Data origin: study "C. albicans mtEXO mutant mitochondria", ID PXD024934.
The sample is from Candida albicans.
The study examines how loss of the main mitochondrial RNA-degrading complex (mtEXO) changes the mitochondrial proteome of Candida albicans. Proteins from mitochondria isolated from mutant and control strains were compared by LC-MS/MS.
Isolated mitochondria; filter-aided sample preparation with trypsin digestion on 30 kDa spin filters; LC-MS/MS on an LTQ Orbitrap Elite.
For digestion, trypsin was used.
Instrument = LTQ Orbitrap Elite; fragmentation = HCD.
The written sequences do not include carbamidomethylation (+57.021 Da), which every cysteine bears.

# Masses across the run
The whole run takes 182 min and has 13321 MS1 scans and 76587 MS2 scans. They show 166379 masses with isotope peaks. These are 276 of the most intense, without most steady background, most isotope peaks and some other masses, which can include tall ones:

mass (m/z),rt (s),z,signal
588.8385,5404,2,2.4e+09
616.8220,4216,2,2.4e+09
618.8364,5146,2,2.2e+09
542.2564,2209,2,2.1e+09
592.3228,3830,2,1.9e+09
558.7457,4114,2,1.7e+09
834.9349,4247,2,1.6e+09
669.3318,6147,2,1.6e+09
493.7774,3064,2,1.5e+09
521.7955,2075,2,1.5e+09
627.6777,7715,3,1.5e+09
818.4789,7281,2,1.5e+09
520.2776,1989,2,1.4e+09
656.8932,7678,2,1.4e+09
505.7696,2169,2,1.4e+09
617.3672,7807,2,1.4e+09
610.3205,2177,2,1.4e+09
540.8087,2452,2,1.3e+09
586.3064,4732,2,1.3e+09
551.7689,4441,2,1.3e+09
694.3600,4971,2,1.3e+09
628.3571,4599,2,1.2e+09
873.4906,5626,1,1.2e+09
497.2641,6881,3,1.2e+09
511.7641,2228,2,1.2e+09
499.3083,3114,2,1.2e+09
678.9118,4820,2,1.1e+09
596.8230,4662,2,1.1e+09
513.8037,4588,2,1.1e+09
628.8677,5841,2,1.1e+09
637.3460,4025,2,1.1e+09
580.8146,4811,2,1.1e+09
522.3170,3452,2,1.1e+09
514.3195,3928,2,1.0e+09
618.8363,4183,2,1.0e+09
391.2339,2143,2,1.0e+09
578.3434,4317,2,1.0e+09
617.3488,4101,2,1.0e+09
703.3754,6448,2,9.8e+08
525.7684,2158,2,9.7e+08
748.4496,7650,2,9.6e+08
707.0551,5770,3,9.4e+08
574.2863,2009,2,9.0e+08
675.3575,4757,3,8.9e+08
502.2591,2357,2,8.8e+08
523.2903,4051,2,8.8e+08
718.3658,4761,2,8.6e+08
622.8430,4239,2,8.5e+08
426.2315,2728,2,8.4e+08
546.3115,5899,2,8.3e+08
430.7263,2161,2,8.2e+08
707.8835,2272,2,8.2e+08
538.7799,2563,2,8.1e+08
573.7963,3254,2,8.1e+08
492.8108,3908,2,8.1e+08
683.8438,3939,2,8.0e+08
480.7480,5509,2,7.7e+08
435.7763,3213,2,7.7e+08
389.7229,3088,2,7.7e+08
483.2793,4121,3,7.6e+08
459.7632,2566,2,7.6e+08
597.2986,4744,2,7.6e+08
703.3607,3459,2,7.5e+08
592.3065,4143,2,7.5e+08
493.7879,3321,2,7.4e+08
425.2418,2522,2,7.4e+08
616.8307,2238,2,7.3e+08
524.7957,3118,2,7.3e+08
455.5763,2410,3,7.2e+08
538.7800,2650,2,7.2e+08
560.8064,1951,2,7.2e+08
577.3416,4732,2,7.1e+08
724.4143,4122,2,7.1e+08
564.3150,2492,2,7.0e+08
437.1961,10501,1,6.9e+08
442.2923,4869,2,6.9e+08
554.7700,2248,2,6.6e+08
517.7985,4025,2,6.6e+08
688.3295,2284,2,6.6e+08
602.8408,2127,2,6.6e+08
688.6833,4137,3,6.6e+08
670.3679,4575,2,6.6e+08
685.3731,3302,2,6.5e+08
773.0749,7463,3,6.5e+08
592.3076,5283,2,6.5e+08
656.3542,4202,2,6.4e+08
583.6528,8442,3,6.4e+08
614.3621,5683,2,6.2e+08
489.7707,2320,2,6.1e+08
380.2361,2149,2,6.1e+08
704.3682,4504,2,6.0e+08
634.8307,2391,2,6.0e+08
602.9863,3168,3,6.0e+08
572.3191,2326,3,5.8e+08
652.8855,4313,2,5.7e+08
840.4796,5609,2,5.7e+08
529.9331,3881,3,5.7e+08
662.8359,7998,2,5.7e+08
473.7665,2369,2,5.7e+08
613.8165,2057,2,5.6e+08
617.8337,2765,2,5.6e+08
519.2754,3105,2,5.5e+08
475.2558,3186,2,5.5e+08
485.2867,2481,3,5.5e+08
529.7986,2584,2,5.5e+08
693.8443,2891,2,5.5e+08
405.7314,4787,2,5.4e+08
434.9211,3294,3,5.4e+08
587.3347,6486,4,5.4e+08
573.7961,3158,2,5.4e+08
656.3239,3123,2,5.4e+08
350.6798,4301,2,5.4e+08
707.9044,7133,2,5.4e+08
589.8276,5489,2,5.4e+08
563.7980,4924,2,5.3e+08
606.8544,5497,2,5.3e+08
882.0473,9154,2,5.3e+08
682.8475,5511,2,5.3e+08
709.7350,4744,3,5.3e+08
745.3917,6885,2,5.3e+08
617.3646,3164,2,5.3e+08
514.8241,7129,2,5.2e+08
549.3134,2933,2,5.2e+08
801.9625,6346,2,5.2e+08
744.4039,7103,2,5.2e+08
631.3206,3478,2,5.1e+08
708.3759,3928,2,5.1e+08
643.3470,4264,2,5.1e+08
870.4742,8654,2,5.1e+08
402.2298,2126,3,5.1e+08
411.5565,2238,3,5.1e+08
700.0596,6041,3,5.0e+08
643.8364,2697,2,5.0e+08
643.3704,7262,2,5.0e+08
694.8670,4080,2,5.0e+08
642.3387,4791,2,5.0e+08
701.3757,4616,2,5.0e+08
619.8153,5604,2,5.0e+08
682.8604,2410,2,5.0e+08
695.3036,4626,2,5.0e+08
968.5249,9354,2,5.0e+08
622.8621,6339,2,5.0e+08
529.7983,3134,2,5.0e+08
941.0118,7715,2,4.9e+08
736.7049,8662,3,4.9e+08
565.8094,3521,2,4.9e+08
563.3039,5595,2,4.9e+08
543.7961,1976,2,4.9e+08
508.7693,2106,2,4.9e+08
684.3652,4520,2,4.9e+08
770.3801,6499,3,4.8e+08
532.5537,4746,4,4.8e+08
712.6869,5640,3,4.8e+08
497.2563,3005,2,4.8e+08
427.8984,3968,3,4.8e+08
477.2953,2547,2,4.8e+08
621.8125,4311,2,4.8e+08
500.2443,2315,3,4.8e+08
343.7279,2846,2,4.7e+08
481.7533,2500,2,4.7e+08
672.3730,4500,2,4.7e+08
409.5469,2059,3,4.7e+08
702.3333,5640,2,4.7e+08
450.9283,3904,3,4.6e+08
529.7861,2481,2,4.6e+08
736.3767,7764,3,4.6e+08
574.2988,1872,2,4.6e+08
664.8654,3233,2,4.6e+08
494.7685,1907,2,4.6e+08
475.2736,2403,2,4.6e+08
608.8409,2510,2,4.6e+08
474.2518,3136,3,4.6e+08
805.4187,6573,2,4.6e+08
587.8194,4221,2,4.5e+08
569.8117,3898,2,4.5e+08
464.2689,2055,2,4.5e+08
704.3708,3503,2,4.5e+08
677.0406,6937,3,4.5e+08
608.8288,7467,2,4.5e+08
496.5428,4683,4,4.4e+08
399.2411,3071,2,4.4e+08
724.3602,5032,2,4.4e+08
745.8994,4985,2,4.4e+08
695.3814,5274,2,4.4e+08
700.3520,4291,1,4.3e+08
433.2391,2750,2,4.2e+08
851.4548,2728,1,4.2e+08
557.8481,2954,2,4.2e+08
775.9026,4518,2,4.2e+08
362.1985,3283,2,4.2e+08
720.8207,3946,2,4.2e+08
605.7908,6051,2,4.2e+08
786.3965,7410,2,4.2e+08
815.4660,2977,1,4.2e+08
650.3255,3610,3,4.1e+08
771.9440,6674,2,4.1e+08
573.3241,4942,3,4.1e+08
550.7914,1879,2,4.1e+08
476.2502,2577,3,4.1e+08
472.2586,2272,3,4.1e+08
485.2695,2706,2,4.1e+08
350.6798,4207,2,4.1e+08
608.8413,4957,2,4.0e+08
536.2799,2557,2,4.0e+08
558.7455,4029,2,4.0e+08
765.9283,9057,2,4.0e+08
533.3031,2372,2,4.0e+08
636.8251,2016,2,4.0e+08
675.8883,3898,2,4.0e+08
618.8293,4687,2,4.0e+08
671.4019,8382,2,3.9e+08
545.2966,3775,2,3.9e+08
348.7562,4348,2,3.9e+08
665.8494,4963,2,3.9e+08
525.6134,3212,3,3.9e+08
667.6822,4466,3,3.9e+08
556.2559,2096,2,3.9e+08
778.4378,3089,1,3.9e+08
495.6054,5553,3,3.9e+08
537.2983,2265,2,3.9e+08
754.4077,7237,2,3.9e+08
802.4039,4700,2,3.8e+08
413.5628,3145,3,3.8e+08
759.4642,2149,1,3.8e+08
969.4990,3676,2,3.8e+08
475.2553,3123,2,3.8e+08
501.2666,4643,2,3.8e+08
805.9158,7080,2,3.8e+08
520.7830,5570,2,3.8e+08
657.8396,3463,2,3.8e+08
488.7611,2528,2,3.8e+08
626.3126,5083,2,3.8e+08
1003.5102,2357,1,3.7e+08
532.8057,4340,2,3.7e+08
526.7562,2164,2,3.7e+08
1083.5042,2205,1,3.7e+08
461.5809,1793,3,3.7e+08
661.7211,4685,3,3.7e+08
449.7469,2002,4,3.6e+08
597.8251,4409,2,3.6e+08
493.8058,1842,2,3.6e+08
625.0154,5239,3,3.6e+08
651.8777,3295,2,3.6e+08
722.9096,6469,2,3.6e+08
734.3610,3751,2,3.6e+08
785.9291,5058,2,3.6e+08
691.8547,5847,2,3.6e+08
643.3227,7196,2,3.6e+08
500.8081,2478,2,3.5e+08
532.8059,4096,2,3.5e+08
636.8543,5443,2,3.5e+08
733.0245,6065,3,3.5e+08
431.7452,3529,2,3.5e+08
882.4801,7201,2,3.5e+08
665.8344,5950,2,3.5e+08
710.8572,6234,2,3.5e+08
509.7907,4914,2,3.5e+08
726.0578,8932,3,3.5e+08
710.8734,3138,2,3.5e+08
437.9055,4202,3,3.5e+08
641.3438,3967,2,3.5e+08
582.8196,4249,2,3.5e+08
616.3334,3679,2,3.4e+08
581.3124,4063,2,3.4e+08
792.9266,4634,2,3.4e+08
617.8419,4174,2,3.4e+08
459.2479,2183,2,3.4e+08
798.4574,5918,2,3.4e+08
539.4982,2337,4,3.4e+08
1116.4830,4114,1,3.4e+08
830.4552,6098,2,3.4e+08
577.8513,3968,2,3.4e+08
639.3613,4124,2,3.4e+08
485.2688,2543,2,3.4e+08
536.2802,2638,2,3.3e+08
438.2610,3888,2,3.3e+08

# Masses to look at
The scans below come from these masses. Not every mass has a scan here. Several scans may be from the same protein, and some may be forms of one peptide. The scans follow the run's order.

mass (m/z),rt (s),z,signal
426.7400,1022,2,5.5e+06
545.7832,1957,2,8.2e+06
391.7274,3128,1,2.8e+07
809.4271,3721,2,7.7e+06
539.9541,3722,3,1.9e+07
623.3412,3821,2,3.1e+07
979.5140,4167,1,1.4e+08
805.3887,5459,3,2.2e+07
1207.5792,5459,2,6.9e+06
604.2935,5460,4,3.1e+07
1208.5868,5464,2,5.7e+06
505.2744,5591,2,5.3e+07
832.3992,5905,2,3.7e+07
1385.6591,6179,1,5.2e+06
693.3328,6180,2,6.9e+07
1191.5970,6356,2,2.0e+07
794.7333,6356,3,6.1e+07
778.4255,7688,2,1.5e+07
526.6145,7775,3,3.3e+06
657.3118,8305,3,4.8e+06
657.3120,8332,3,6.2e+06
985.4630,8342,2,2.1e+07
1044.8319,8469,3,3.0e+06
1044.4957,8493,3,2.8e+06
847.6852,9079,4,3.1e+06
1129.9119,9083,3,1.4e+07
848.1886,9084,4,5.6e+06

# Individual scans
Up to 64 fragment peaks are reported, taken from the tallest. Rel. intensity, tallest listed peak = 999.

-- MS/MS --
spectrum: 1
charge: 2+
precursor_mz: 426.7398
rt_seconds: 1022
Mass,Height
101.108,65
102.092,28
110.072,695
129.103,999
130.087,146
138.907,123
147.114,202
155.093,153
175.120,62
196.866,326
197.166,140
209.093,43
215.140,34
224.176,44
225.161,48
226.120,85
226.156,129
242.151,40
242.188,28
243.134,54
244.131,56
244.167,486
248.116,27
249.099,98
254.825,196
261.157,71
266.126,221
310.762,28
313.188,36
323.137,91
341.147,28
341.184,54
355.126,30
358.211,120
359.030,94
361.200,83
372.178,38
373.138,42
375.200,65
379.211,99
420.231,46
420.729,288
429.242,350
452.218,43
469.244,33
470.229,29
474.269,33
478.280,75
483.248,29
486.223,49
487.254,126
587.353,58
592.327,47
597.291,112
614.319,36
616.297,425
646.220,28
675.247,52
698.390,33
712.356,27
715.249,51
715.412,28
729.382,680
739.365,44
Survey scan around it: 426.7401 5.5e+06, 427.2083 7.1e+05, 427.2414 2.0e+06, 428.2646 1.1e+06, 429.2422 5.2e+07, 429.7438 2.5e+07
Ion assignments: 147.114 = y1, 261.157 = y2, 375.200 = y3, 474.269 = y4, 587.353 = y5, 715.412 = y6, 358.211 = y6++, 266.126 = b2, 379.211 = b3, 478.280 = b4, 592.327 = b5, 129.103 = y1-H2O, 130.087 = y1-NH3, 244.131 = y2-NH3, 698.390 = y6-NH3, 248.116 = b2-H2O, 249.099 = b2-NH3, 361.200 = b3-H2O, 101.108 = immonium K, 110.072 = immonium H
Likeliest peptide: HQLVNNK, probability 99%
Protein: Glycine cleavage system P protein (GCV2, A0A1D8PE97)

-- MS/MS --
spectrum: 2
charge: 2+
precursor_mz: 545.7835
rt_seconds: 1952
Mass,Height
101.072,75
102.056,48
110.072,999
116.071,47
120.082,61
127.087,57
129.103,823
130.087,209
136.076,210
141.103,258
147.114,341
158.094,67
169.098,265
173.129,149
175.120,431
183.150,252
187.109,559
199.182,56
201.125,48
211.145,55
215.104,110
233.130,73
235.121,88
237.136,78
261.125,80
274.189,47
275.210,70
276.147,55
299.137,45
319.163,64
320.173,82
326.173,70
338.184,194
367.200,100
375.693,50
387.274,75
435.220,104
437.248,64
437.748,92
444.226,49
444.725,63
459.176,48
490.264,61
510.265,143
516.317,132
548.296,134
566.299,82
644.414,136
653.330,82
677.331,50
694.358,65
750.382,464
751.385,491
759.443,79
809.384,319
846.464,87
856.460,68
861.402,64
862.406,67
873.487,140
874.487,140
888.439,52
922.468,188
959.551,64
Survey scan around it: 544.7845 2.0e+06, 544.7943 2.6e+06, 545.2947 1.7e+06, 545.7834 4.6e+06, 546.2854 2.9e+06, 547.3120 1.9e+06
Ion assignments: 147.114 = y1, 367.200 = y3, 566.299 = y5, 694.358 = y6, 809.384 = y7, 922.468 = y8, 510.265 = y9++, 169.098 = b2, 129.103 = y1-H2O, 130.087 = y1-NH3, 677.331 = y6-NH3, 141.103 = a2, 326.173 = int. PID, 653.330 = int. PIDQAQ, 101.072 = immonium Q, 136.076 = immonium Y
Likeliest peptide: APIDQAQGYK, probability 99%
Protein: Glycine cleavage system P protein (GCV2, A0A1D8PE97)

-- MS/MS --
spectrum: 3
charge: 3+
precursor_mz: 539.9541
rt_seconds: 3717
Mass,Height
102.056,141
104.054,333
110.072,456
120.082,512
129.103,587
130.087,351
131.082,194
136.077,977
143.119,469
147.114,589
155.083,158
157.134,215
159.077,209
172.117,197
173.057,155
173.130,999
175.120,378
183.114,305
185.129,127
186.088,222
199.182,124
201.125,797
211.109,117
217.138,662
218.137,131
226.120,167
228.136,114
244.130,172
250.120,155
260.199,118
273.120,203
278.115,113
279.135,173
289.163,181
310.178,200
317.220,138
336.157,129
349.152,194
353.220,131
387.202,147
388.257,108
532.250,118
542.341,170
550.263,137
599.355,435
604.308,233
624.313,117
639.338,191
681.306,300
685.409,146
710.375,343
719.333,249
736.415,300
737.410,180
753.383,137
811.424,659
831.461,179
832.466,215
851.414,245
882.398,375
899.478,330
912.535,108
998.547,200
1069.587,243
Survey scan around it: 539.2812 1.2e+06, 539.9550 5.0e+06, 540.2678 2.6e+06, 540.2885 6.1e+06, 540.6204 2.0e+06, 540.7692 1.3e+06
Ion assignments: 147.114 = y1, 260.199 = y2, 317.220 = y3, 599.355 = y6, 736.415 = y7, 899.478 = y8, 998.547 = y9, 1069.587 = y10, 201.125 = b2, 129.103 = y1-H2O, 130.087 = y1-NH3, 183.114 = b2-H2O, 173.130 = a2, 273.120 = int. SAN, 349.152 = int. ANY, 110.072 = immonium H, 136.077 = immonium Y
Likeliest peptide: ISANYAVYHGPQGLK, probability 99%
Protein: Glycine cleavage system P protein (GCV2, A0A1D8PE97)

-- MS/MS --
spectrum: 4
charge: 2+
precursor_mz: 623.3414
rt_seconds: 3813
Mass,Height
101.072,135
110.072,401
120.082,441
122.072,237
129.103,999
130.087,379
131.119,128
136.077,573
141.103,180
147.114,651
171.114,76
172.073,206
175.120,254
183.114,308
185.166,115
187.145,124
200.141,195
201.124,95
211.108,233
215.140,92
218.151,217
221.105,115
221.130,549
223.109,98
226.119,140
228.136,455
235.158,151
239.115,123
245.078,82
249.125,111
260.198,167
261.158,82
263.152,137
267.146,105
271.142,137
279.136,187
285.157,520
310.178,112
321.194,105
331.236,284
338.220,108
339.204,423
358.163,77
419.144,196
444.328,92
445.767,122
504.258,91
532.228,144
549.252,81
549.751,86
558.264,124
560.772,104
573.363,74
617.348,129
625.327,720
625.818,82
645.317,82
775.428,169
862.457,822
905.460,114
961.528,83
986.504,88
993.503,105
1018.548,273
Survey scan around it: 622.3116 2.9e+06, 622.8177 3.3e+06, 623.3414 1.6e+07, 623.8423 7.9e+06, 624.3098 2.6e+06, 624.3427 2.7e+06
Ion assignments: 147.114 = y1, 218.151 = y2, 331.236 = y3, 573.363 = y5, 775.428 = y7, 862.457 = y8, 961.528 = y9, 1018.548 = y10, 228.136 = b2, 285.157 = b3, 129.103 = y1-H2O, 130.087 = y1-NH3, 201.124 = y2-NH3, 211.108 = b2-NH3, 267.146 = b3-H2O, 200.141 = a2, 271.142 = int. NGV, 358.163 = int. DEI, 419.144 = int. SSDE
Likeliest peptide: LNGVSSDEILAK, probability 99%
Protein: Glycine cleavage system P protein (GCV2, A0A1D8PE97)

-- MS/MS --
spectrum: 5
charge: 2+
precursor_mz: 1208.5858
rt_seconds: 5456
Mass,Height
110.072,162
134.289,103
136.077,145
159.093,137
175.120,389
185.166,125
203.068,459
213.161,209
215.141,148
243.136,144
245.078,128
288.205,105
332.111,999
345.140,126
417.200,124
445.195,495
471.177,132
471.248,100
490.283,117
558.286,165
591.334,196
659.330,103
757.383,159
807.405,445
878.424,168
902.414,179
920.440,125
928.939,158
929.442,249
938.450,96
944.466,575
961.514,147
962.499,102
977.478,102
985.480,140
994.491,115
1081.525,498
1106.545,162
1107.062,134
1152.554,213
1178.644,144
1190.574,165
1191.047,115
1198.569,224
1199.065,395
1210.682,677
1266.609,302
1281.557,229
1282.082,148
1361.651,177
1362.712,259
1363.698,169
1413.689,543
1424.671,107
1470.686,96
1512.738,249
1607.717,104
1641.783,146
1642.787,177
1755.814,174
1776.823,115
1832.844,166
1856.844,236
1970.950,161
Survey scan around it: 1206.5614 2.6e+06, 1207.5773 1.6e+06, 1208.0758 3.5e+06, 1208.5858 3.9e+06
Ion assignments: 175.120 = y1, 288.205 = y2, 490.283 = y4, 591.334 = y5, 807.405 = y7, 944.466 = y8, 1081.525 = y9, 1152.554 = y10, 1266.609 = y11, 1413.689 = y12, 1512.738 = y13, 1641.783 = y14, 1755.814 = y15, 878.424 = y15++, 1856.844 = y16, 928.939 = y16++, 985.480 = y17++, 1106.545 = y19++, 203.068 = b2, 332.111 = b3, 445.195 = b4, 558.286 = b5, 659.330 = b6, 902.414 = b8, 1470.686 = b13, 1607.717 = b14, 920.440 = y16-NH3++, 417.200 = a4, 1198.569 = p-H2O++, 1199.065 = p-NH3++, 215.141 = int. LT, 243.136 = int. EI, 245.078 = int. DE, 345.140 = int. TNE, 471.248 = int. DEIL, 110.072 = immonium H, 929.442 = y16++ isotope, 1642.787 = y14 isotope
Likeliest peptide: SDEILTNEVFNAHHSETAMLR picked at isotope +2, probability 99%
Protein: Glycine cleavage system P protein (GCV2, A0A1D8PE97)

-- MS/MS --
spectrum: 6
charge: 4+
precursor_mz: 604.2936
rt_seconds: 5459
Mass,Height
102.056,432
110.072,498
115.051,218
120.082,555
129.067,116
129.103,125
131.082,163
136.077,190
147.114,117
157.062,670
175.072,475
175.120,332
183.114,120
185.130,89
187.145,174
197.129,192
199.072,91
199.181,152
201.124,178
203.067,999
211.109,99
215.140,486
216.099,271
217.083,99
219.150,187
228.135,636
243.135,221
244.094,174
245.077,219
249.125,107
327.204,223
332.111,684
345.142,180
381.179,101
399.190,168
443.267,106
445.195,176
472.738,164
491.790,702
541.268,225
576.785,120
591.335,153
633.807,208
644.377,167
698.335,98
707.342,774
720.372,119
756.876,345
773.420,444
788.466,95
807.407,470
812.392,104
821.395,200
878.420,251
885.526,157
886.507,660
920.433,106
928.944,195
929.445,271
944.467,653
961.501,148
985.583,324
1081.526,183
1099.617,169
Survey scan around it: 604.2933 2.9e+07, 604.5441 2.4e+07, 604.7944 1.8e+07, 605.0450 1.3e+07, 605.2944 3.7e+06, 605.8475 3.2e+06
Ion assignments: 175.120 = y1, 591.335 = y5, 720.372 = y6, 807.407 = y7, 944.467 = y8, 472.738 = y8++, 1081.526 = y9, 541.268 = y9++, 576.785 = y10++, 633.807 = y11++, 707.342 = y12++, 756.876 = y13++, 821.395 = y14++, 878.420 = y15++, 928.944 = y16++, 203.067 = b2, 332.111 = b3, 445.195 = b4, 698.335 = y12-H2O++, 812.392 = y14-H2O++, 920.433 = y16-NH3++, 175.072 = a2, 187.145 = int. LT-CO, 197.129 = int. LT-H2O, 199.072 = int. SE-H2O, 215.140 = int. LT, 216.099 = int. TN, 217.083 = int. SE, 243.135 = int. EI, 244.094 = int. NE, 245.077 = int. DE, 345.142 = int. TNE, 102.056 = immonium E, 110.072 = immonium H, 120.082 = immonium F, 929.445 = y16++ isotope
Likeliest peptide: SDEILTNEVFNAHHSETAMLR, probability 99%
Protein: Glycine cleavage system P protein (GCV2, A0A1D8PE97)

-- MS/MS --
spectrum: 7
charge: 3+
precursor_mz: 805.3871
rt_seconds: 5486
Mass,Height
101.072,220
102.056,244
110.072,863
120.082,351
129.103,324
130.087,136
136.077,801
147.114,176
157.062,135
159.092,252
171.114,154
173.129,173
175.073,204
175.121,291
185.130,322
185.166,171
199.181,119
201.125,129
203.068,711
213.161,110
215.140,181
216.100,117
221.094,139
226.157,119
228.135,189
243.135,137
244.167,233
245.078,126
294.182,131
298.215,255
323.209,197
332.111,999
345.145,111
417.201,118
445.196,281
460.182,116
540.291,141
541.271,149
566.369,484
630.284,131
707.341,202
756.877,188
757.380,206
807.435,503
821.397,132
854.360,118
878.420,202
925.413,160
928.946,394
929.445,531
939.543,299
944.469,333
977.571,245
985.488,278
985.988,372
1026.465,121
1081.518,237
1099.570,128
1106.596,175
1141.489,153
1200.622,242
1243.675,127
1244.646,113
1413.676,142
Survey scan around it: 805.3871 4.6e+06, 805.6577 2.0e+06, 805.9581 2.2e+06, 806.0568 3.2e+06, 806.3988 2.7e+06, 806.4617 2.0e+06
Same neutral mass as scan 6, at another charge and at about the same time. Recurring here: scan 6's y8, y9, y9++, y12++, y13++, y14++, y15++ and y16++.
Ion assignments: 175.121 = y1, 944.469 = y8, 1081.518 = y9, 541.271 = y9++, 1413.676 = y12, 707.341 = y12++, 756.877 = y13++, 821.397 = y14++, 878.420 = y15++, 928.946 = y16++, 985.488 = y17++, 203.068 = b2, 332.111 = b3, 445.196 = b4, 175.073 = a2, 417.201 = a4, 345.145 = int. TNE, 102.056 = immonium E, 110.072 = immonium H, 120.082 = immonium F, 757.380 = y13++ isotope, 929.445 = y16++ isotope, 985.988 = y17++ isotope
Likeliest peptide: SDEILTNEVFNAHHSETAMLR, probability 99%
Protein: Glycine cleavage system P protein (GCV2, A0A1D8PE97)

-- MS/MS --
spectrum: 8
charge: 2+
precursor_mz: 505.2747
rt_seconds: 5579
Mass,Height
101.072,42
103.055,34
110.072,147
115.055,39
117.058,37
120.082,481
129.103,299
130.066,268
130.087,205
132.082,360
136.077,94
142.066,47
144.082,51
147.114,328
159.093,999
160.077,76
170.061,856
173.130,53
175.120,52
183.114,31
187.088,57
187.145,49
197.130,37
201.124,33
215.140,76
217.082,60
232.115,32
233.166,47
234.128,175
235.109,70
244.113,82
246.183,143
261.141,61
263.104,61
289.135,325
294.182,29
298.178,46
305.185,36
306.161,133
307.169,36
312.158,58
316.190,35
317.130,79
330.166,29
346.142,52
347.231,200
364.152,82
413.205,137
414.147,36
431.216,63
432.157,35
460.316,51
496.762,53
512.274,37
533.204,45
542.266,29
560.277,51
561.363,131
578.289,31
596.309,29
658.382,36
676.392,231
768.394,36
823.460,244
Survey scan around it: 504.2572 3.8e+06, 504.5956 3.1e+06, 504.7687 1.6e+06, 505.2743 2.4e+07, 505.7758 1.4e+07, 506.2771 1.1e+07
Ion assignments: 147.114 = y1, 246.183 = y2, 347.231 = y3, 460.316 = y4, 561.363 = y5, 676.392 = y6, 823.460 = y7, 129.103 = y1-H2O, 130.087 = y1-NH3, 658.382 = y6-H2O, 306.161 = a2, 496.762 = p-NH3++, 173.130 = int. TV-CO, 183.114 = int. TV-H2O, 187.145 = int. TL-CO, 197.130 = int. TL-H2O, 201.124 = int. TV, 215.140 = int. TL, 217.082 = int. DT, 235.109 = int. FD-CO, 263.104 = int. FD, 298.178 = int. TLT-H2O, 312.158 = int. DTL-H2O, 316.190 = int. TLT, 330.166 = int. DTL, 346.142 = int. FDT-H2O, 364.152 = int. FDT, 431.216 = int. DTLT, 120.082 = immonium F, 159.093 = immonium W
Likeliest peptide: WFDTLTVK, probability 99%
Protein: Glycine cleavage system P protein (GCV2, A0A1D8PE97)

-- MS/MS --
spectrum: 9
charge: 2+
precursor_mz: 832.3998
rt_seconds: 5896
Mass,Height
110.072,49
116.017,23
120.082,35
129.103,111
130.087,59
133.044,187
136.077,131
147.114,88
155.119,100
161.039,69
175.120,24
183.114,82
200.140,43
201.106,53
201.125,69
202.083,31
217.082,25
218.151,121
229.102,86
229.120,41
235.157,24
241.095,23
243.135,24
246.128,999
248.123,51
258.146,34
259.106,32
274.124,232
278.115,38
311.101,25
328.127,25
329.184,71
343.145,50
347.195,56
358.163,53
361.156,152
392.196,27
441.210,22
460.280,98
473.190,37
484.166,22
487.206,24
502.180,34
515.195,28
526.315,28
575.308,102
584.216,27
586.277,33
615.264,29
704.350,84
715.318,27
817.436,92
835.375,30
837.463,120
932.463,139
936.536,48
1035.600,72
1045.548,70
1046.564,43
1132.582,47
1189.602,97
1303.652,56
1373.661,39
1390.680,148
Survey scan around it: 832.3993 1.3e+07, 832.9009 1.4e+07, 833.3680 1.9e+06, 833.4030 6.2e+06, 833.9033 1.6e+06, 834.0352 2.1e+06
Ion assignments: 147.114 = y1, 218.151 = y2, 347.195 = y3, 460.280 = y4, 575.308 = y5, 704.350 = y6, 817.436 = y7, 932.463 = y8, 1045.548 = y9, 1132.582 = y10, 1189.602 = y11, 1303.652 = y12, 1390.680 = y13, 274.124 = b2, 361.156 = b3, 129.103 = y1-H2O, 130.087 = y1-NH3, 200.140 = y2-H2O, 201.125 = y2-NH3, 329.184 = y3-H2O, 1373.661 = y13-NH3, 343.145 = b3-H2O, 515.195 = b5-NH3, 715.318 = b7-NH3, 133.044 = a1, 246.128 = a2, 202.083 = int. SN, 229.120 = int. ID, 241.095 = int. SNG-H2O, 243.135 = int. LE, 258.146 = int. GSI, 259.106 = int. SNG, 358.163 = int. DLE, 473.190 = int. DLED, 487.206 = int. EDLE
Likeliest peptide: CLSNGSIDLEDLEAK, probability 99%
Protein: Glycine cleavage system P protein (GCV2, A0A1D8PE97)

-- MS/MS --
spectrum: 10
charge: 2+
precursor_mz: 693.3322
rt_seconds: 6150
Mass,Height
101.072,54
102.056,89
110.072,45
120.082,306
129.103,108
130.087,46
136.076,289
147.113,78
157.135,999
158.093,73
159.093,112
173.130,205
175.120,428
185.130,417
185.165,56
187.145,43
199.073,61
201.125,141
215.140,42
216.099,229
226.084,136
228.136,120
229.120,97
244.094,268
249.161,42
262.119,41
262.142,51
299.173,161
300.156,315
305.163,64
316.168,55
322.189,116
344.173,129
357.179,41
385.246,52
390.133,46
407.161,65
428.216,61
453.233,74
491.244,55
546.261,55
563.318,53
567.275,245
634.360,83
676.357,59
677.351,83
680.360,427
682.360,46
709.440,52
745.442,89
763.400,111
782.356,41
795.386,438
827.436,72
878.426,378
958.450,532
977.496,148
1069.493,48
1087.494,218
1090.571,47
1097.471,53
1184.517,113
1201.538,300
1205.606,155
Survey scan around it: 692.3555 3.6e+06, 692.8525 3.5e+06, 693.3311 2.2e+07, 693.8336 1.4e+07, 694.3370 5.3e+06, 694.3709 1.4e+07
Ion assignments: 175.120 = y1, 322.189 = y2, 453.233 = y3, 567.275 = y4, 680.360 = y5, 795.386 = y6, 958.450 = y7, 1087.494 = y8, 1201.538 = y9, 185.130 = b2, 299.173 = b3, 428.216 = b4, 158.093 = y1-NH3, 305.163 = y2-NH3, 1069.493 = y8-H2O, 1184.517 = y9-NH3, 157.135 = a2, 201.125 = int. DI-CO, 216.099 = int. NE-CO, 226.084 = int. NE-H2O, 228.136 = int. LN, 229.120 = int. DI, 244.094 = int. NE, 357.179 = int. LNE, 407.161 = int. NEY, 102.056 = immonium E, 120.082 = immonium F, 136.076 = immonium Y
Likeliest peptide: ALNEYDINMFR, probability 99%
Protein: Glycine cleavage system P protein (GCV2, A0A1D8PE97)

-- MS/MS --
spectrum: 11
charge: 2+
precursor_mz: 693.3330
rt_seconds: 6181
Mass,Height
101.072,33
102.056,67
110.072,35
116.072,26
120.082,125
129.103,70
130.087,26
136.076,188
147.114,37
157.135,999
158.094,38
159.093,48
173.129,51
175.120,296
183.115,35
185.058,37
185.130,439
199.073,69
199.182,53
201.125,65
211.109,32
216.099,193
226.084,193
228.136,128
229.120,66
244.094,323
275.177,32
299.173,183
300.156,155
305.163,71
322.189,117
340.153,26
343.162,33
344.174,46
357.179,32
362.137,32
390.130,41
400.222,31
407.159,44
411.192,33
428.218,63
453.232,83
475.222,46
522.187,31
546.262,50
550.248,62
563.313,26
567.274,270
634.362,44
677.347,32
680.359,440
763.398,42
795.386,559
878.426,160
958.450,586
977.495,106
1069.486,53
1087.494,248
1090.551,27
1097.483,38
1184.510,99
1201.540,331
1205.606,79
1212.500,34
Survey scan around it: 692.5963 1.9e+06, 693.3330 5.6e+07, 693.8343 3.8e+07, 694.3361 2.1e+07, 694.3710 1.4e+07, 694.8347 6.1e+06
The same precursor as scan 10. Recurring here: scan 10's y2, y3, y4, y5, y6, y7, y8 and y9.
Ion assignments: 175.120 = y1, 322.189 = y2, 453.232 = y3, 567.274 = y4, 680.359 = y5, 795.386 = y6, 958.450 = y7, 1087.494 = y8, 1201.540 = y9, 185.130 = b2, 299.173 = b3, 428.218 = b4, 158.094 = y1-NH3, 305.163 = y2-NH3, 550.248 = y4-NH3, 1069.486 = y8-H2O, 1184.510 = y9-NH3, 411.192 = b4-NH3, 157.135 = a2, 400.222 = a4, 201.125 = int. DI-CO, 216.099 = int. NE-CO, 226.084 = int. NE-H2O, 228.136 = int. LN, 229.120 = int. DI, 244.094 = int. NE, 343.162 = int. DIN, 357.179 = int. LNE, 407.159 = int. NEY, 522.187 = int. NEYD, 102.056 = immonium E, 120.082 = immonium F, 136.076 = immonium Y
Likeliest peptide: ALNEYDINMFR, probability 99%
Protein: Glycine cleavage system P protein (GCV2, A0A1D8PE97)

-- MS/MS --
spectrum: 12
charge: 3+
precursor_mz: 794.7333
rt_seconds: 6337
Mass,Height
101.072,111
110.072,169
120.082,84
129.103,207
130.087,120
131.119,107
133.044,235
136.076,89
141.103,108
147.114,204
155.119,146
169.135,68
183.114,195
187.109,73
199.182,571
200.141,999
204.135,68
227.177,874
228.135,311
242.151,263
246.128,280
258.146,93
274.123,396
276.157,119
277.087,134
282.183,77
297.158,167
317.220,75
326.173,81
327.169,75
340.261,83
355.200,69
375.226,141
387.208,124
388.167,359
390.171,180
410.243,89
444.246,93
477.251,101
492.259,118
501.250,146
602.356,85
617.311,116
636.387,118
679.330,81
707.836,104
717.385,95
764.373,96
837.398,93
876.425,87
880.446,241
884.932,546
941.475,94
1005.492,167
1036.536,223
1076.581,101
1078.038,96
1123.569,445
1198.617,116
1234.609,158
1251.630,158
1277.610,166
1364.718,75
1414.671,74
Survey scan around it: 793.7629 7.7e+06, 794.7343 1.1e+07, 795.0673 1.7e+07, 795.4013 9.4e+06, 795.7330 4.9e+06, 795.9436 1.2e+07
Ion assignments: 147.114 = y1, 317.220 = y3, 477.251 = y4, 679.330 = y6, 837.398 = y8, 1005.492 = y10, 1277.610 = y13, 1414.671 = y14, 707.836 = y14++, 884.932 = y18++, 941.475 = y19++, 1078.038 = y21++, 228.135 = b2, 388.167 = b3, 501.250 = b4, 129.103 = y1-H2O, 130.087 = y1-NH3, 876.425 = y18-NH3++, 200.141 = a2, 258.146 = int. VSA, 274.123 = int. AAM, 327.169 = int. PASA, 355.200 = int. PVSA, 387.208 = int. ICL, 492.259 = int. PVSAH, 110.072 = immonium H, 133.044 = immonium C(cam)
Likeliest peptide: NICLIPVSAHGTNPASAAMCGLK, probability 99%
Protein: Glycine cleavage system P protein (GCV2, A0A1D8PE97)

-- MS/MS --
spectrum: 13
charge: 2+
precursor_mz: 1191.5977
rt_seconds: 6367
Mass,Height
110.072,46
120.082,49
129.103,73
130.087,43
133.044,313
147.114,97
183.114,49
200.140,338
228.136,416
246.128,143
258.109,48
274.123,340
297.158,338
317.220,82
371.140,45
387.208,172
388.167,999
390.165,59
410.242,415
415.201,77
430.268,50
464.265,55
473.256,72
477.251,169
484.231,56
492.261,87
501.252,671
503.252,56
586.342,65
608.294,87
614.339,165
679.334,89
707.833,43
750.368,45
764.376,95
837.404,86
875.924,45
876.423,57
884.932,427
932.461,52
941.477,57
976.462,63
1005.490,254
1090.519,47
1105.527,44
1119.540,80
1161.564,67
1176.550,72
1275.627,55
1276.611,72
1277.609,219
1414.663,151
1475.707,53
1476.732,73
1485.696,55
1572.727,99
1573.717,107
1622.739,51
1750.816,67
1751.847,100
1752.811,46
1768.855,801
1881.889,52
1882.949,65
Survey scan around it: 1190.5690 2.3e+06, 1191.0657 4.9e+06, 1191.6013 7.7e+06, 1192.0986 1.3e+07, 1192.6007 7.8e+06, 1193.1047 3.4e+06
The same neutral mass as scan 12, at another charge. The peaks in common include scan 12's y6, y8, y10, y13, y14, y14++, y18++ and y19++.
Ion assignments: 147.114 = y1, 317.220 = y3, 477.251 = y4, 608.294 = y5, 679.334 = y6, 750.368 = y7, 837.404 = y8, 1005.490 = y10, 1119.540 = y11, 1277.609 = y13, 1414.663 = y14, 707.833 = y14++, 1485.696 = y15, 1572.727 = y16, 1768.855 = y18, 884.932 = y18++, 941.477 = y19++, 228.136 = b2, 388.167 = b3, 501.252 = b4, 614.339 = b5, 129.103 = y1-H2O, 130.087 = y1-NH3, 1751.847 = y18-NH3, 875.924 = y18-H2O++, 876.423 = y18-NH3++, 932.461 = y19-H2O++, 371.140 = b3-NH3, 484.231 = b4-NH3, 200.140 = a2, 473.256 = a4, 586.342 = a5, 246.128 = int. IC-CO, 274.123 = int. IC, 387.208 = int. ICL, 492.261 = int. PVSAH, 110.072 = immonium H, 133.044 = immonium C(cam), 1573.717 = y16 isotope
Likeliest peptide: NICLIPVSAHGTNPASAAMCGLK, probability 99%
Protein: Glycine cleavage system P protein (GCV2, A0A1D8PE97)

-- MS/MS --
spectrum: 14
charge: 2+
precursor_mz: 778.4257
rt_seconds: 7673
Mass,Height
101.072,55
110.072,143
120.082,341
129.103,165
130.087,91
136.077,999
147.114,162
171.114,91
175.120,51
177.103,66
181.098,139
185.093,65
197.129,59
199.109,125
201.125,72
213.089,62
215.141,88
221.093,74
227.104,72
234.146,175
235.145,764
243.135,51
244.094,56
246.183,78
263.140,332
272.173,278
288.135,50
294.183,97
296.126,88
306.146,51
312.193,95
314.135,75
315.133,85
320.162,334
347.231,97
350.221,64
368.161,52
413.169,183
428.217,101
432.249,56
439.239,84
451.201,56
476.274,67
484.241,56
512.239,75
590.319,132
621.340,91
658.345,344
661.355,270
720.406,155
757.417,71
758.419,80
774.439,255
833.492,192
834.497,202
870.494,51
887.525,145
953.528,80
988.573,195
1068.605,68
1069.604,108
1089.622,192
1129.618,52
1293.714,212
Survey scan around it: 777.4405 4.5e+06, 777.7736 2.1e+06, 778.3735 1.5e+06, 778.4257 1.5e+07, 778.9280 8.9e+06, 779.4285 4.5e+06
Ion assignments: 147.114 = y1, 234.146 = y2, 347.231 = y3, 476.274 = y4, 590.319 = y5, 661.355 = y6, 774.439 = y7, 887.525 = y8, 988.573 = y9, 1089.622 = y10, 1293.714 = y12, 263.140 = b2, 320.162 = b3, 129.103 = y1-H2O, 130.087 = y1-NH3, 757.417 = y7-NH3, 870.494 = y8-NH3, 235.145 = a2, 197.129 = int. TL-H2O, 201.125 = int. IS, 215.141 = int. TL, 221.093 = int. YG, 243.135 = int. EI, 244.094 = int. NE, 288.135 = int. GFT-H2O, 306.146 = int. GFT, 315.133 = int. ANE, 368.161 = int. YGF, 428.217 = int. LANE, 120.082 = immonium F, 136.077 = immonium Y
Likeliest peptide: VYGFTTLLANEISK, probability 99%
Protein: Glycine cleavage system P protein (GCV2, A0A1D8PE97)

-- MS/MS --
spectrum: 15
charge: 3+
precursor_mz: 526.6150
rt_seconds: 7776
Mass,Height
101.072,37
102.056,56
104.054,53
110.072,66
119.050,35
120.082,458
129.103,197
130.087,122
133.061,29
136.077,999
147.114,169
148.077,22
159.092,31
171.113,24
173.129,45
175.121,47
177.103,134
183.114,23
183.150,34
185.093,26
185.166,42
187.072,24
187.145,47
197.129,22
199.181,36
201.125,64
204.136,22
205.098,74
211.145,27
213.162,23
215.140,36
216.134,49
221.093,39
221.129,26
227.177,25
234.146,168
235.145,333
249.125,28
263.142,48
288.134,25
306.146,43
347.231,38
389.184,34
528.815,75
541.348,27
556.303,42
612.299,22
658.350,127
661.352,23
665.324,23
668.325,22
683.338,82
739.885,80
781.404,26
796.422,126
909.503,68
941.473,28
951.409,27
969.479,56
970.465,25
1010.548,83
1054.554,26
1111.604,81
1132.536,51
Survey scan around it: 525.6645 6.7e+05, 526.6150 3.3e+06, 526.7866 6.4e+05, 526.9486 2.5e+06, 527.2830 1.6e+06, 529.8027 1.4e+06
Against scan 14, this peptide measures about 21.99 Da heavier. The peaks in common include that scan's b2, y1, y2 and y3. Moved by the same mass: that scan's y5 to 612.299, y6 to 683.338, y7 to 796.422, y8 to 909.503, y9 to 1010.548.
Ion assignments: 147.114 = y1, 234.146 = y2, 347.231 = y3, 612.299 = y5, 683.338 = y6, 796.422 = y7, 909.503 = y8, 1010.548 = y9, 1111.604 = y10, 556.303 = y10++, 658.350 = y12++, 739.885 = y13++, 263.142 = b2, 129.103 = y1-H2O, 130.087 = y1-NH3, 216.134 = y2-H2O, 665.324 = y6-H2O, 235.145 = a2, 173.129 = int. IS-CO, 177.103 = int. GF-CO, 183.114 = int. IS-H2O, 187.145 = int. TL-CO, 197.129 = int. TL-H2O, 199.181 = int. LL-CO, 201.125 = int. IS, 205.098 = int. GF, 215.140 = int. TL, 221.093 = int. YG, 221.129 = int. FT-CO, 227.177 = int. LL, 249.125 = int. FT, 288.134 = int. GFT-H2O, 306.146 = int. GFT, 120.082 = immonium F, 136.077 = immonium Y
Likeliest peptide: VYGFTTLLANEISK with a sodium ion in place of a proton (+21.982 Da) (unlocalised), probability 90%
Protein: Glycine cleavage system P protein (GCV2, A0A1D8PE97)

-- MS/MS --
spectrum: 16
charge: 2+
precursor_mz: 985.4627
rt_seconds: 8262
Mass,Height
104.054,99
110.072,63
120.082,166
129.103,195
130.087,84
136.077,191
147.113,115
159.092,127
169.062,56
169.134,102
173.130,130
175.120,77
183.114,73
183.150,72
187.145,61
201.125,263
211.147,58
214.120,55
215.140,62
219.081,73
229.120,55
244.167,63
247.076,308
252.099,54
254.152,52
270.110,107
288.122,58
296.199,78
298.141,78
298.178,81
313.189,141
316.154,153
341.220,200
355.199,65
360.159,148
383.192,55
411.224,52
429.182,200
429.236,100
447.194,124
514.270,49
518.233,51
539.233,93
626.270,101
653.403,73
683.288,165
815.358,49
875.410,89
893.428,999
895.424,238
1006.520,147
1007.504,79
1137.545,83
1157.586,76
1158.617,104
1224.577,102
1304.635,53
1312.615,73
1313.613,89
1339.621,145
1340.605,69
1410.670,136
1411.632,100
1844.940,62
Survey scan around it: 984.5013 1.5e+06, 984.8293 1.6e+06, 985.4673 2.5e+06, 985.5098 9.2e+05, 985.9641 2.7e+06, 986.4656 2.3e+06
Ion assignments: 147.113 = y1, 539.233 = y4, 626.270 = y5, 683.288 = y6, 893.428 = y8, 1006.520 = y9, 1137.545 = y10, 1224.577 = y11, 1339.621 = y12, 1410.670 = y13, 247.076 = b2, 360.159 = b3, 447.194 = b4, 129.103 = y1-H2O, 130.087 = y1-NH3, 875.410 = y8-H2O, 429.182 = b4-H2O, 815.358 = b8-H2O, 219.081 = a2, 173.130 = int. LS-CO, 183.114 = int. LS-H2O, 183.150 = int. IP-CO, 201.125 = int. LS, 211.147 = int. IP, 229.120 = int. DL, 298.141 = int. DLS-H2O, 316.154 = int. DLS, 355.199 = int. PLGS, 429.236 = int. DLSL, 104.054 = immonium M
Likeliest peptide: MDLSLADSMIPLGSCTMK, probability 99%
Protein: Glycine cleavage system P protein (GCV2, A0A1D8PE97)

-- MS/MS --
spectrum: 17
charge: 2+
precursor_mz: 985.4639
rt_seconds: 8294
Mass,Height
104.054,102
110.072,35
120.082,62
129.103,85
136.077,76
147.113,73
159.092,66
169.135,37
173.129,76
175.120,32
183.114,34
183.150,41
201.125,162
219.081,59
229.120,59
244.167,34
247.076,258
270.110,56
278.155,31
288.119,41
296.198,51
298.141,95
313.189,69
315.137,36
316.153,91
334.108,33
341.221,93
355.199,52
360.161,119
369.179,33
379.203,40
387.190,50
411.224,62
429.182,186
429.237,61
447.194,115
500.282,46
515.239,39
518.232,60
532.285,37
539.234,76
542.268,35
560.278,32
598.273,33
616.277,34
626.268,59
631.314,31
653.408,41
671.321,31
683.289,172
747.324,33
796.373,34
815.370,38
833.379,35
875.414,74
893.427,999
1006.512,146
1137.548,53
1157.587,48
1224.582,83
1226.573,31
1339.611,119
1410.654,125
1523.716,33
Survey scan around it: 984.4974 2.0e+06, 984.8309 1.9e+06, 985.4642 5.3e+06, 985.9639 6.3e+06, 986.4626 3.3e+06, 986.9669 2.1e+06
The same precursor as scan 16. The peaks in common include that scan's y5, y6, y8, y9, y10, y11, y12 and y13.
Ion assignments: 147.113 = y1, 278.155 = y2, 379.203 = y3, 539.234 = y4, 626.268 = y5, 683.289 = y6, 796.373 = y7, 893.427 = y8, 1006.512 = y9, 1137.548 = y10, 1224.582 = y11, 1339.611 = y12, 1410.654 = y13, 247.076 = b2, 360.161 = b3, 447.194 = b4, 560.278 = b5, 631.314 = b6, 833.379 = b8, 129.103 = y1-H2O, 875.414 = y8-H2O, 429.182 = b4-H2O, 542.268 = b5-H2O, 815.370 = b8-H2O, 219.081 = a2, 532.285 = a5, 173.129 = int. LS-CO, 183.114 = int. LS-H2O, 201.125 = int. LS, 229.120 = int. DL, 298.141 = int. DLS-H2O, 316.153 = int. DLS, 334.108 = int. DSM, 355.199 = int. PLGS, 387.190 = int. SLAD, 429.237 = int. DLSL, 616.277 = int. PLGSCT, 104.054 = immonium M
Likeliest peptide: MDLSLADSMIPLGSCTMK, probability 99%
Protein: Glycine cleavage system P protein (GCV2, A0A1D8PE97)

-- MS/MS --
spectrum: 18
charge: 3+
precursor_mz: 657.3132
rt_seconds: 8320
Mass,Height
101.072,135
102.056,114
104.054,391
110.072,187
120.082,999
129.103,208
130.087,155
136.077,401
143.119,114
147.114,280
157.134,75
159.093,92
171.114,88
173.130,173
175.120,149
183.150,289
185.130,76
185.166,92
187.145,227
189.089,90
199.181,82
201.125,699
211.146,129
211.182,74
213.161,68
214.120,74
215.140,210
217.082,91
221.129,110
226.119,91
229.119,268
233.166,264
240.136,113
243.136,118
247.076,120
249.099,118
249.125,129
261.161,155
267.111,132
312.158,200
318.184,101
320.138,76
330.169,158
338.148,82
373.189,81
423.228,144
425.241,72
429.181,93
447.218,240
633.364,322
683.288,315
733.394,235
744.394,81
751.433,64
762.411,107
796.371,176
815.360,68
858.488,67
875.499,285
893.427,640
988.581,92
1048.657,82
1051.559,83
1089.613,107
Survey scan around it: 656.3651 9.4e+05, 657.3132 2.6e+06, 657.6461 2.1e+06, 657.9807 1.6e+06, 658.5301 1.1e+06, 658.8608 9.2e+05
Same neutral mass as scan 17, at another charge and at about the same time. Shared peaks include that scan's b2, y1, y6, y7 and y8.
Ion assignments: 147.114 = y1, 683.288 = y6, 796.371 = y7, 893.427 = y8, 447.218 = y8++, 247.076 = b2, 129.103 = y1-H2O, 130.087 = y1-NH3, 429.181 = b4-H2O, 815.360 = b8-H2O, 104.054 = immonium M
Likeliest peptide: MDLSLADSMIPLGSCTMK, probability 90%
Protein: Glycine cleavage system P protein (GCV2, A0A1D8PE97)

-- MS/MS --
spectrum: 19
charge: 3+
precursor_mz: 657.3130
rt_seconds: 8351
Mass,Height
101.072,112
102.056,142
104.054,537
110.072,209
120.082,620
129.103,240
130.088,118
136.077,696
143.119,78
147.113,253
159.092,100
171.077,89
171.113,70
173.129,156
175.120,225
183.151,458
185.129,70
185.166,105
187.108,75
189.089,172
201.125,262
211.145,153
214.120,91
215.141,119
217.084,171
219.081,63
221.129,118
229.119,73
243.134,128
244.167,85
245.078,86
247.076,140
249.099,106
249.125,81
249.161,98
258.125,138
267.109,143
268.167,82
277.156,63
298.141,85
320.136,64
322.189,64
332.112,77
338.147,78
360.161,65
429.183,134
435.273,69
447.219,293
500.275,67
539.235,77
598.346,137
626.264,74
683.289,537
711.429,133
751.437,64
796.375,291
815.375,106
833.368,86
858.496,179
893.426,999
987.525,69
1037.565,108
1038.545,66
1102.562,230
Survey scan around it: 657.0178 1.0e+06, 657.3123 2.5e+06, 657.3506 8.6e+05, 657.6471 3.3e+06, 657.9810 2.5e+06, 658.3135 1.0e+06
Same precursor as scan 18. The peaks in common include that scan's b2, y1, y6, y7, y8 and y8++.
Ion assignments: 147.113 = y1, 539.235 = y4, 626.264 = y5, 683.289 = y6, 796.375 = y7, 893.426 = y8, 447.219 = y8++, 247.076 = b2, 360.161 = b3, 833.368 = b8, 129.103 = y1-H2O, 130.088 = y1-NH3, 429.183 = b4-H2O, 219.081 = a2, 268.167 = int. PLG, 104.054 = immonium M
Likeliest peptide: MDLSLADSMIPLGSCTMK, probability 99%
Protein: Glycine cleavage system P protein (GCV2, A0A1D8PE97)

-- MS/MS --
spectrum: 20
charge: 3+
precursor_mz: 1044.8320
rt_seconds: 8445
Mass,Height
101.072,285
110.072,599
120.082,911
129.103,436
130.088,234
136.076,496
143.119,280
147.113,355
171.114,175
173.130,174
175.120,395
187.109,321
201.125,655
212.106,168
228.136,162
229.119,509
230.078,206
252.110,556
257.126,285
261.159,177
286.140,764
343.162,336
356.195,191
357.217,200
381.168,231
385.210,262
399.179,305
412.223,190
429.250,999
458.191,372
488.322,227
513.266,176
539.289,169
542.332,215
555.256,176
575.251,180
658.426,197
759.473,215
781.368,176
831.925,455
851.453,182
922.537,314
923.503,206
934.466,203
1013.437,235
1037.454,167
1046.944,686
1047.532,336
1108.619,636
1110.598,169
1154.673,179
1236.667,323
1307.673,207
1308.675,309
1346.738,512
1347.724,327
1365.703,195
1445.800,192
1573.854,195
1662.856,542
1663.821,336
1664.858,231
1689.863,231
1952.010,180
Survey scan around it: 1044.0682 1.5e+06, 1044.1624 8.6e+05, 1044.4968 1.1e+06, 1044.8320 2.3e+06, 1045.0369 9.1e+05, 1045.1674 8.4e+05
Ion assignments: 175.120 = y1, 488.322 = y4, 658.426 = y6, 759.473 = y7, 922.537 = y8, 1108.619 = y10, 1236.667 = y11, 1662.856 = y16, 831.925 = y16++, 229.119 = b2, 343.162 = b3, 458.191 = b4, 201.125 = a2, 257.126 = int. GAQ, 555.256 = int. PNSGAQ, 101.072 = immonium Q, 120.082 = immonium F, 136.076 = immonium Y
Likeliest peptide: DLNDITGFDGTTSMPNSGAQGEYTGLSLIR picked at isotope +2, probability 90%
Protein: Glycine cleavage system P protein (GCV2, A0A1D8PE97)

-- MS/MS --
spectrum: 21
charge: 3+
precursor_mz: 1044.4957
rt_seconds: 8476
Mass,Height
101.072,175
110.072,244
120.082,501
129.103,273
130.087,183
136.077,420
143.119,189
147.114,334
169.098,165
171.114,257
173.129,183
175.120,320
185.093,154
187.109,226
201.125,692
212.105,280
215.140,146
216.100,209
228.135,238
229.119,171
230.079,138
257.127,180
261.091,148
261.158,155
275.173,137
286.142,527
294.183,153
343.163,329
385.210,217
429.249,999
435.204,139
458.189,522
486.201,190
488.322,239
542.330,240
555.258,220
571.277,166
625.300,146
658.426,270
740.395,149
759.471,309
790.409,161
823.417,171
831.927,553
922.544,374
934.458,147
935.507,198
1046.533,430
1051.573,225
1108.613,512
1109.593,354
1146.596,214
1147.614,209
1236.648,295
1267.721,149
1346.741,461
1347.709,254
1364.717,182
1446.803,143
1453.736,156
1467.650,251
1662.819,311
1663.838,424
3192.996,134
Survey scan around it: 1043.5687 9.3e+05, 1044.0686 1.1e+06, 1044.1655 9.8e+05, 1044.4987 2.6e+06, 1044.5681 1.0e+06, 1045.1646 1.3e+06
Ion assignments: 175.120 = y1, 488.322 = y4, 658.426 = y6, 759.471 = y7, 922.544 = y8, 1051.573 = y9, 1108.613 = y10, 1236.648 = y11, 1364.717 = y13, 1662.819 = y16, 831.927 = y16++, 229.119 = b2, 343.163 = b3, 458.189 = b4, 571.277 = b5, 1347.709 = y13-NH3, 823.417 = y16-NH3++, 201.125 = a2, 216.100 = int. SGA, 257.127 = int. GAQ, 101.072 = immonium Q, 120.082 = immonium F, 136.077 = immonium Y
Likeliest peptide: DLNDITGFDGTTSMPNSGAQGEYTGLSLIR picked at isotope +1, probability 80%; alternatively DLNDITGFDGTTSMPN[Deamidated]SGAQGEYTGLSLIR, probability 10%
Protein: Glycine cleavage system P protein (GCV2, A0A1D8PE97)

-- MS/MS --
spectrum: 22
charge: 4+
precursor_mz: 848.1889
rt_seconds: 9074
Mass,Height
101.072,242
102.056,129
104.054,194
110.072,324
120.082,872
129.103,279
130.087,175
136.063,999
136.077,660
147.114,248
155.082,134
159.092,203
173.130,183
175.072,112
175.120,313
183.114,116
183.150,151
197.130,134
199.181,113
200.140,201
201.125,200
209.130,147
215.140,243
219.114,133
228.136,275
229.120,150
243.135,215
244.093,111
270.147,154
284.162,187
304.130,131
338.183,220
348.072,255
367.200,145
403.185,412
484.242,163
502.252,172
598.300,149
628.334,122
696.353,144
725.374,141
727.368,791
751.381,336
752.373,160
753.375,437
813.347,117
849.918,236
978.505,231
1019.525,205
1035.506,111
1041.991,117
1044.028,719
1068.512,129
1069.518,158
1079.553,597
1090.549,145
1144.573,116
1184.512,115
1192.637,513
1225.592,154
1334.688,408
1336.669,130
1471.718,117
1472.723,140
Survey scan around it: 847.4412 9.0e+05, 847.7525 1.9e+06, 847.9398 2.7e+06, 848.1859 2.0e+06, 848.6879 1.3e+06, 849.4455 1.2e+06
Ion assignments: 147.114 = y1, 367.200 = y3, 1019.525 = y9, 1334.688 = y12, 1044.028 = y19++, 696.353 = y19+++, 228.136 = b2, 628.334 = b6, 129.103 = y1-H2O, 130.087 = y1-NH3, 727.368 = y13-H2O++, 1035.506 = y19-NH3++, 200.140 = a2, 338.183 = int. SIH, 101.072 = immonium Q, 102.056 = immonium E, 104.054 = immonium M, 110.072 = immonium H, 120.082 = immonium F, 136.077 = immonium Y
Likeliest peptide: LNATVEMQTLSIPGFNSIHPFAPIDQAQGYK picked at isotope +2, probability 90%
Protein: Glycine cleavage system P protein (GCV2, A0A1D8PE97)

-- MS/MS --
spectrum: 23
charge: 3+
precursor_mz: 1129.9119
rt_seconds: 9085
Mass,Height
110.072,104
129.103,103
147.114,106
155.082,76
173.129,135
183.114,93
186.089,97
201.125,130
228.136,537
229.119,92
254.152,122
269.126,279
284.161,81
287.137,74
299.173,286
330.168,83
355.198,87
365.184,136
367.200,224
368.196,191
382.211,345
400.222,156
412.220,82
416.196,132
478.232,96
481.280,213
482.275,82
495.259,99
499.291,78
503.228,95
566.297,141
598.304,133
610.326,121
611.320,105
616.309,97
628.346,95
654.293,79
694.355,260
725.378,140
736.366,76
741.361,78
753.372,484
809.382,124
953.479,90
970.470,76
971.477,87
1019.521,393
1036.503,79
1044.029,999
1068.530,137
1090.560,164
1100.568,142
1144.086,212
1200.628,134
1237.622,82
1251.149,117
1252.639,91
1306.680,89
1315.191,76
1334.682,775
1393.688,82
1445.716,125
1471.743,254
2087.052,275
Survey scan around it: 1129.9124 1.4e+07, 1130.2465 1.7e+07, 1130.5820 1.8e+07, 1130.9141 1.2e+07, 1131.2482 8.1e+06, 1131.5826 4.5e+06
Relative to scan 2, the neutral mass is about 2297.16 Da heavier. Shared peaks include that scan's y1, y3, y5, y6 and y7.
Ion assignments: 147.114 = y1, 367.200 = y3, 495.259 = y4, 566.297 = y5, 694.355 = y6, 809.382 = y7, 1019.521 = y9, 1090.560 = y10, 1237.622 = y11, 1334.682 = y12, 1471.743 = y13, 2087.052 = y19, 1044.029 = y19++, 1100.568 = y20++, 1144.086 = y21++, 1200.628 = y22++, 1251.149 = y23++, 1315.191 = y24++, 228.136 = b2, 299.173 = b3, 400.222 = b4, 499.291 = b5, 129.103 = y1-H2O, 478.232 = y4-NH3, 1306.680 = y24-NH3++, 382.211 = b4-H2O, 481.280 = b5-H2O, 610.326 = b6-H2O, 741.361 = b7-H2O, 970.470 = b9-H2O, 155.082 = int. PG, 173.129 = int. TV-CO, 183.114 = int. TV-H2O, 186.089 = int. NA, 201.125 = int. TV, 229.119 = int. VE, 269.126 = int. NAT-H2O, 287.137 = int. NAT, 330.168 = int. TVE, 355.198 = int. SIPG, 416.196 = int. PGFN, 503.228 = int. PGFNS, 616.309 = int. PGFNSI, 110.072 = immonium H, 971.477 = b9-H2O isotope
Likeliest peptide: LNATVEMQTLSIPGFNSIHPFAPIDQAQGYK, probability 99%
Protein: Glycine cleavage system P protein (GCV2, A0A1D8PE97)

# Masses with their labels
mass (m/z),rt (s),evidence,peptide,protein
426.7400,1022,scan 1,HQLVNNK,GCV2
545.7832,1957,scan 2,APIDQAQGYK,GCV2
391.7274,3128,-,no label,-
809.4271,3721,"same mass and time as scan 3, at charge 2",ISANYAVYHGPQGLK,GCV2
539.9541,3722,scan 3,ISANYAVYHGPQGLK,GCV2
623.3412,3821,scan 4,LNGVSSDEILAK,GCV2
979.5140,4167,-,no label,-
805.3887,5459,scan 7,SDEILTNEVFNAHHSETAMLR,GCV2
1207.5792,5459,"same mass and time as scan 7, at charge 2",SDEILTNEVFNAHHSETAMLR,GCV2
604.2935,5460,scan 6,SDEILTNEVFNAHHSETAMLR,GCV2
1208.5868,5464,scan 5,SDEILTNEVFNAHHSETAMLR picked at isotope +2,GCV2
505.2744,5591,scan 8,WFDTLTVK,GCV2
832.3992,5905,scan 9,CLSNGSIDLEDLEAK,GCV2
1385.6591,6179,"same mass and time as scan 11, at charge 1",ALNEYDINMFR,GCV2
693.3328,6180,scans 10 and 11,ALNEYDINMFR,GCV2
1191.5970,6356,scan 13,NICLIPVSAHGTNPASAAMCGLK,GCV2
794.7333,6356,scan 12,NICLIPVSAHGTNPASAAMCGLK,GCV2
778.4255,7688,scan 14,VYGFTTLLANEISK,GCV2
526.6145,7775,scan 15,VYGFTTLLANEISK with a sodium ion in place of a proton (+21.982 Da); the site is not settled,GCV2
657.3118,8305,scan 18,MDLSLADSMIPLGSCTMK,GCV2
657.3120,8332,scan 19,MDLSLADSMIPLGSCTMK,GCV2
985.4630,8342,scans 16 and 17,MDLSLADSMIPLGSCTMK,GCV2
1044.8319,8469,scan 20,DLNDITGFDGTTSMPNSGAQGEYTGLSLIR picked at isotope +2,GCV2
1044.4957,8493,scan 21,DLNDITGFDGTTSMPNSGAQGEYTGLSLIR picked at isotope +1 (uncertain),GCV2
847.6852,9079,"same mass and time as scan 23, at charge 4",LNATVEMQTLSIPGFNSIHPFAPIDQAQGYK,GCV2
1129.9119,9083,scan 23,LNATVEMQTLSIPGFNSIHPFAPIDQAQGYK,GCV2
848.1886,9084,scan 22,LNATVEMQTLSIPGFNSIHPFAPIDQAQGYK picked at isotope +2,GCV2

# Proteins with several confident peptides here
- Scans 1, 2, 3, 4, 5, 6, 7, 8, 9, 10, 11, 12, 13, 14, 15, 16, 17, 18, 19, 20, 21, 22 and 23: 13 peptides of Glycine cleavage system P protein (GCV2, A0A1D8PE97). These scans cover residues 379-393, 399-412, 414-451, 498-518, 526-574, 583-612, 625-647 and 653-667 of its 999 residues.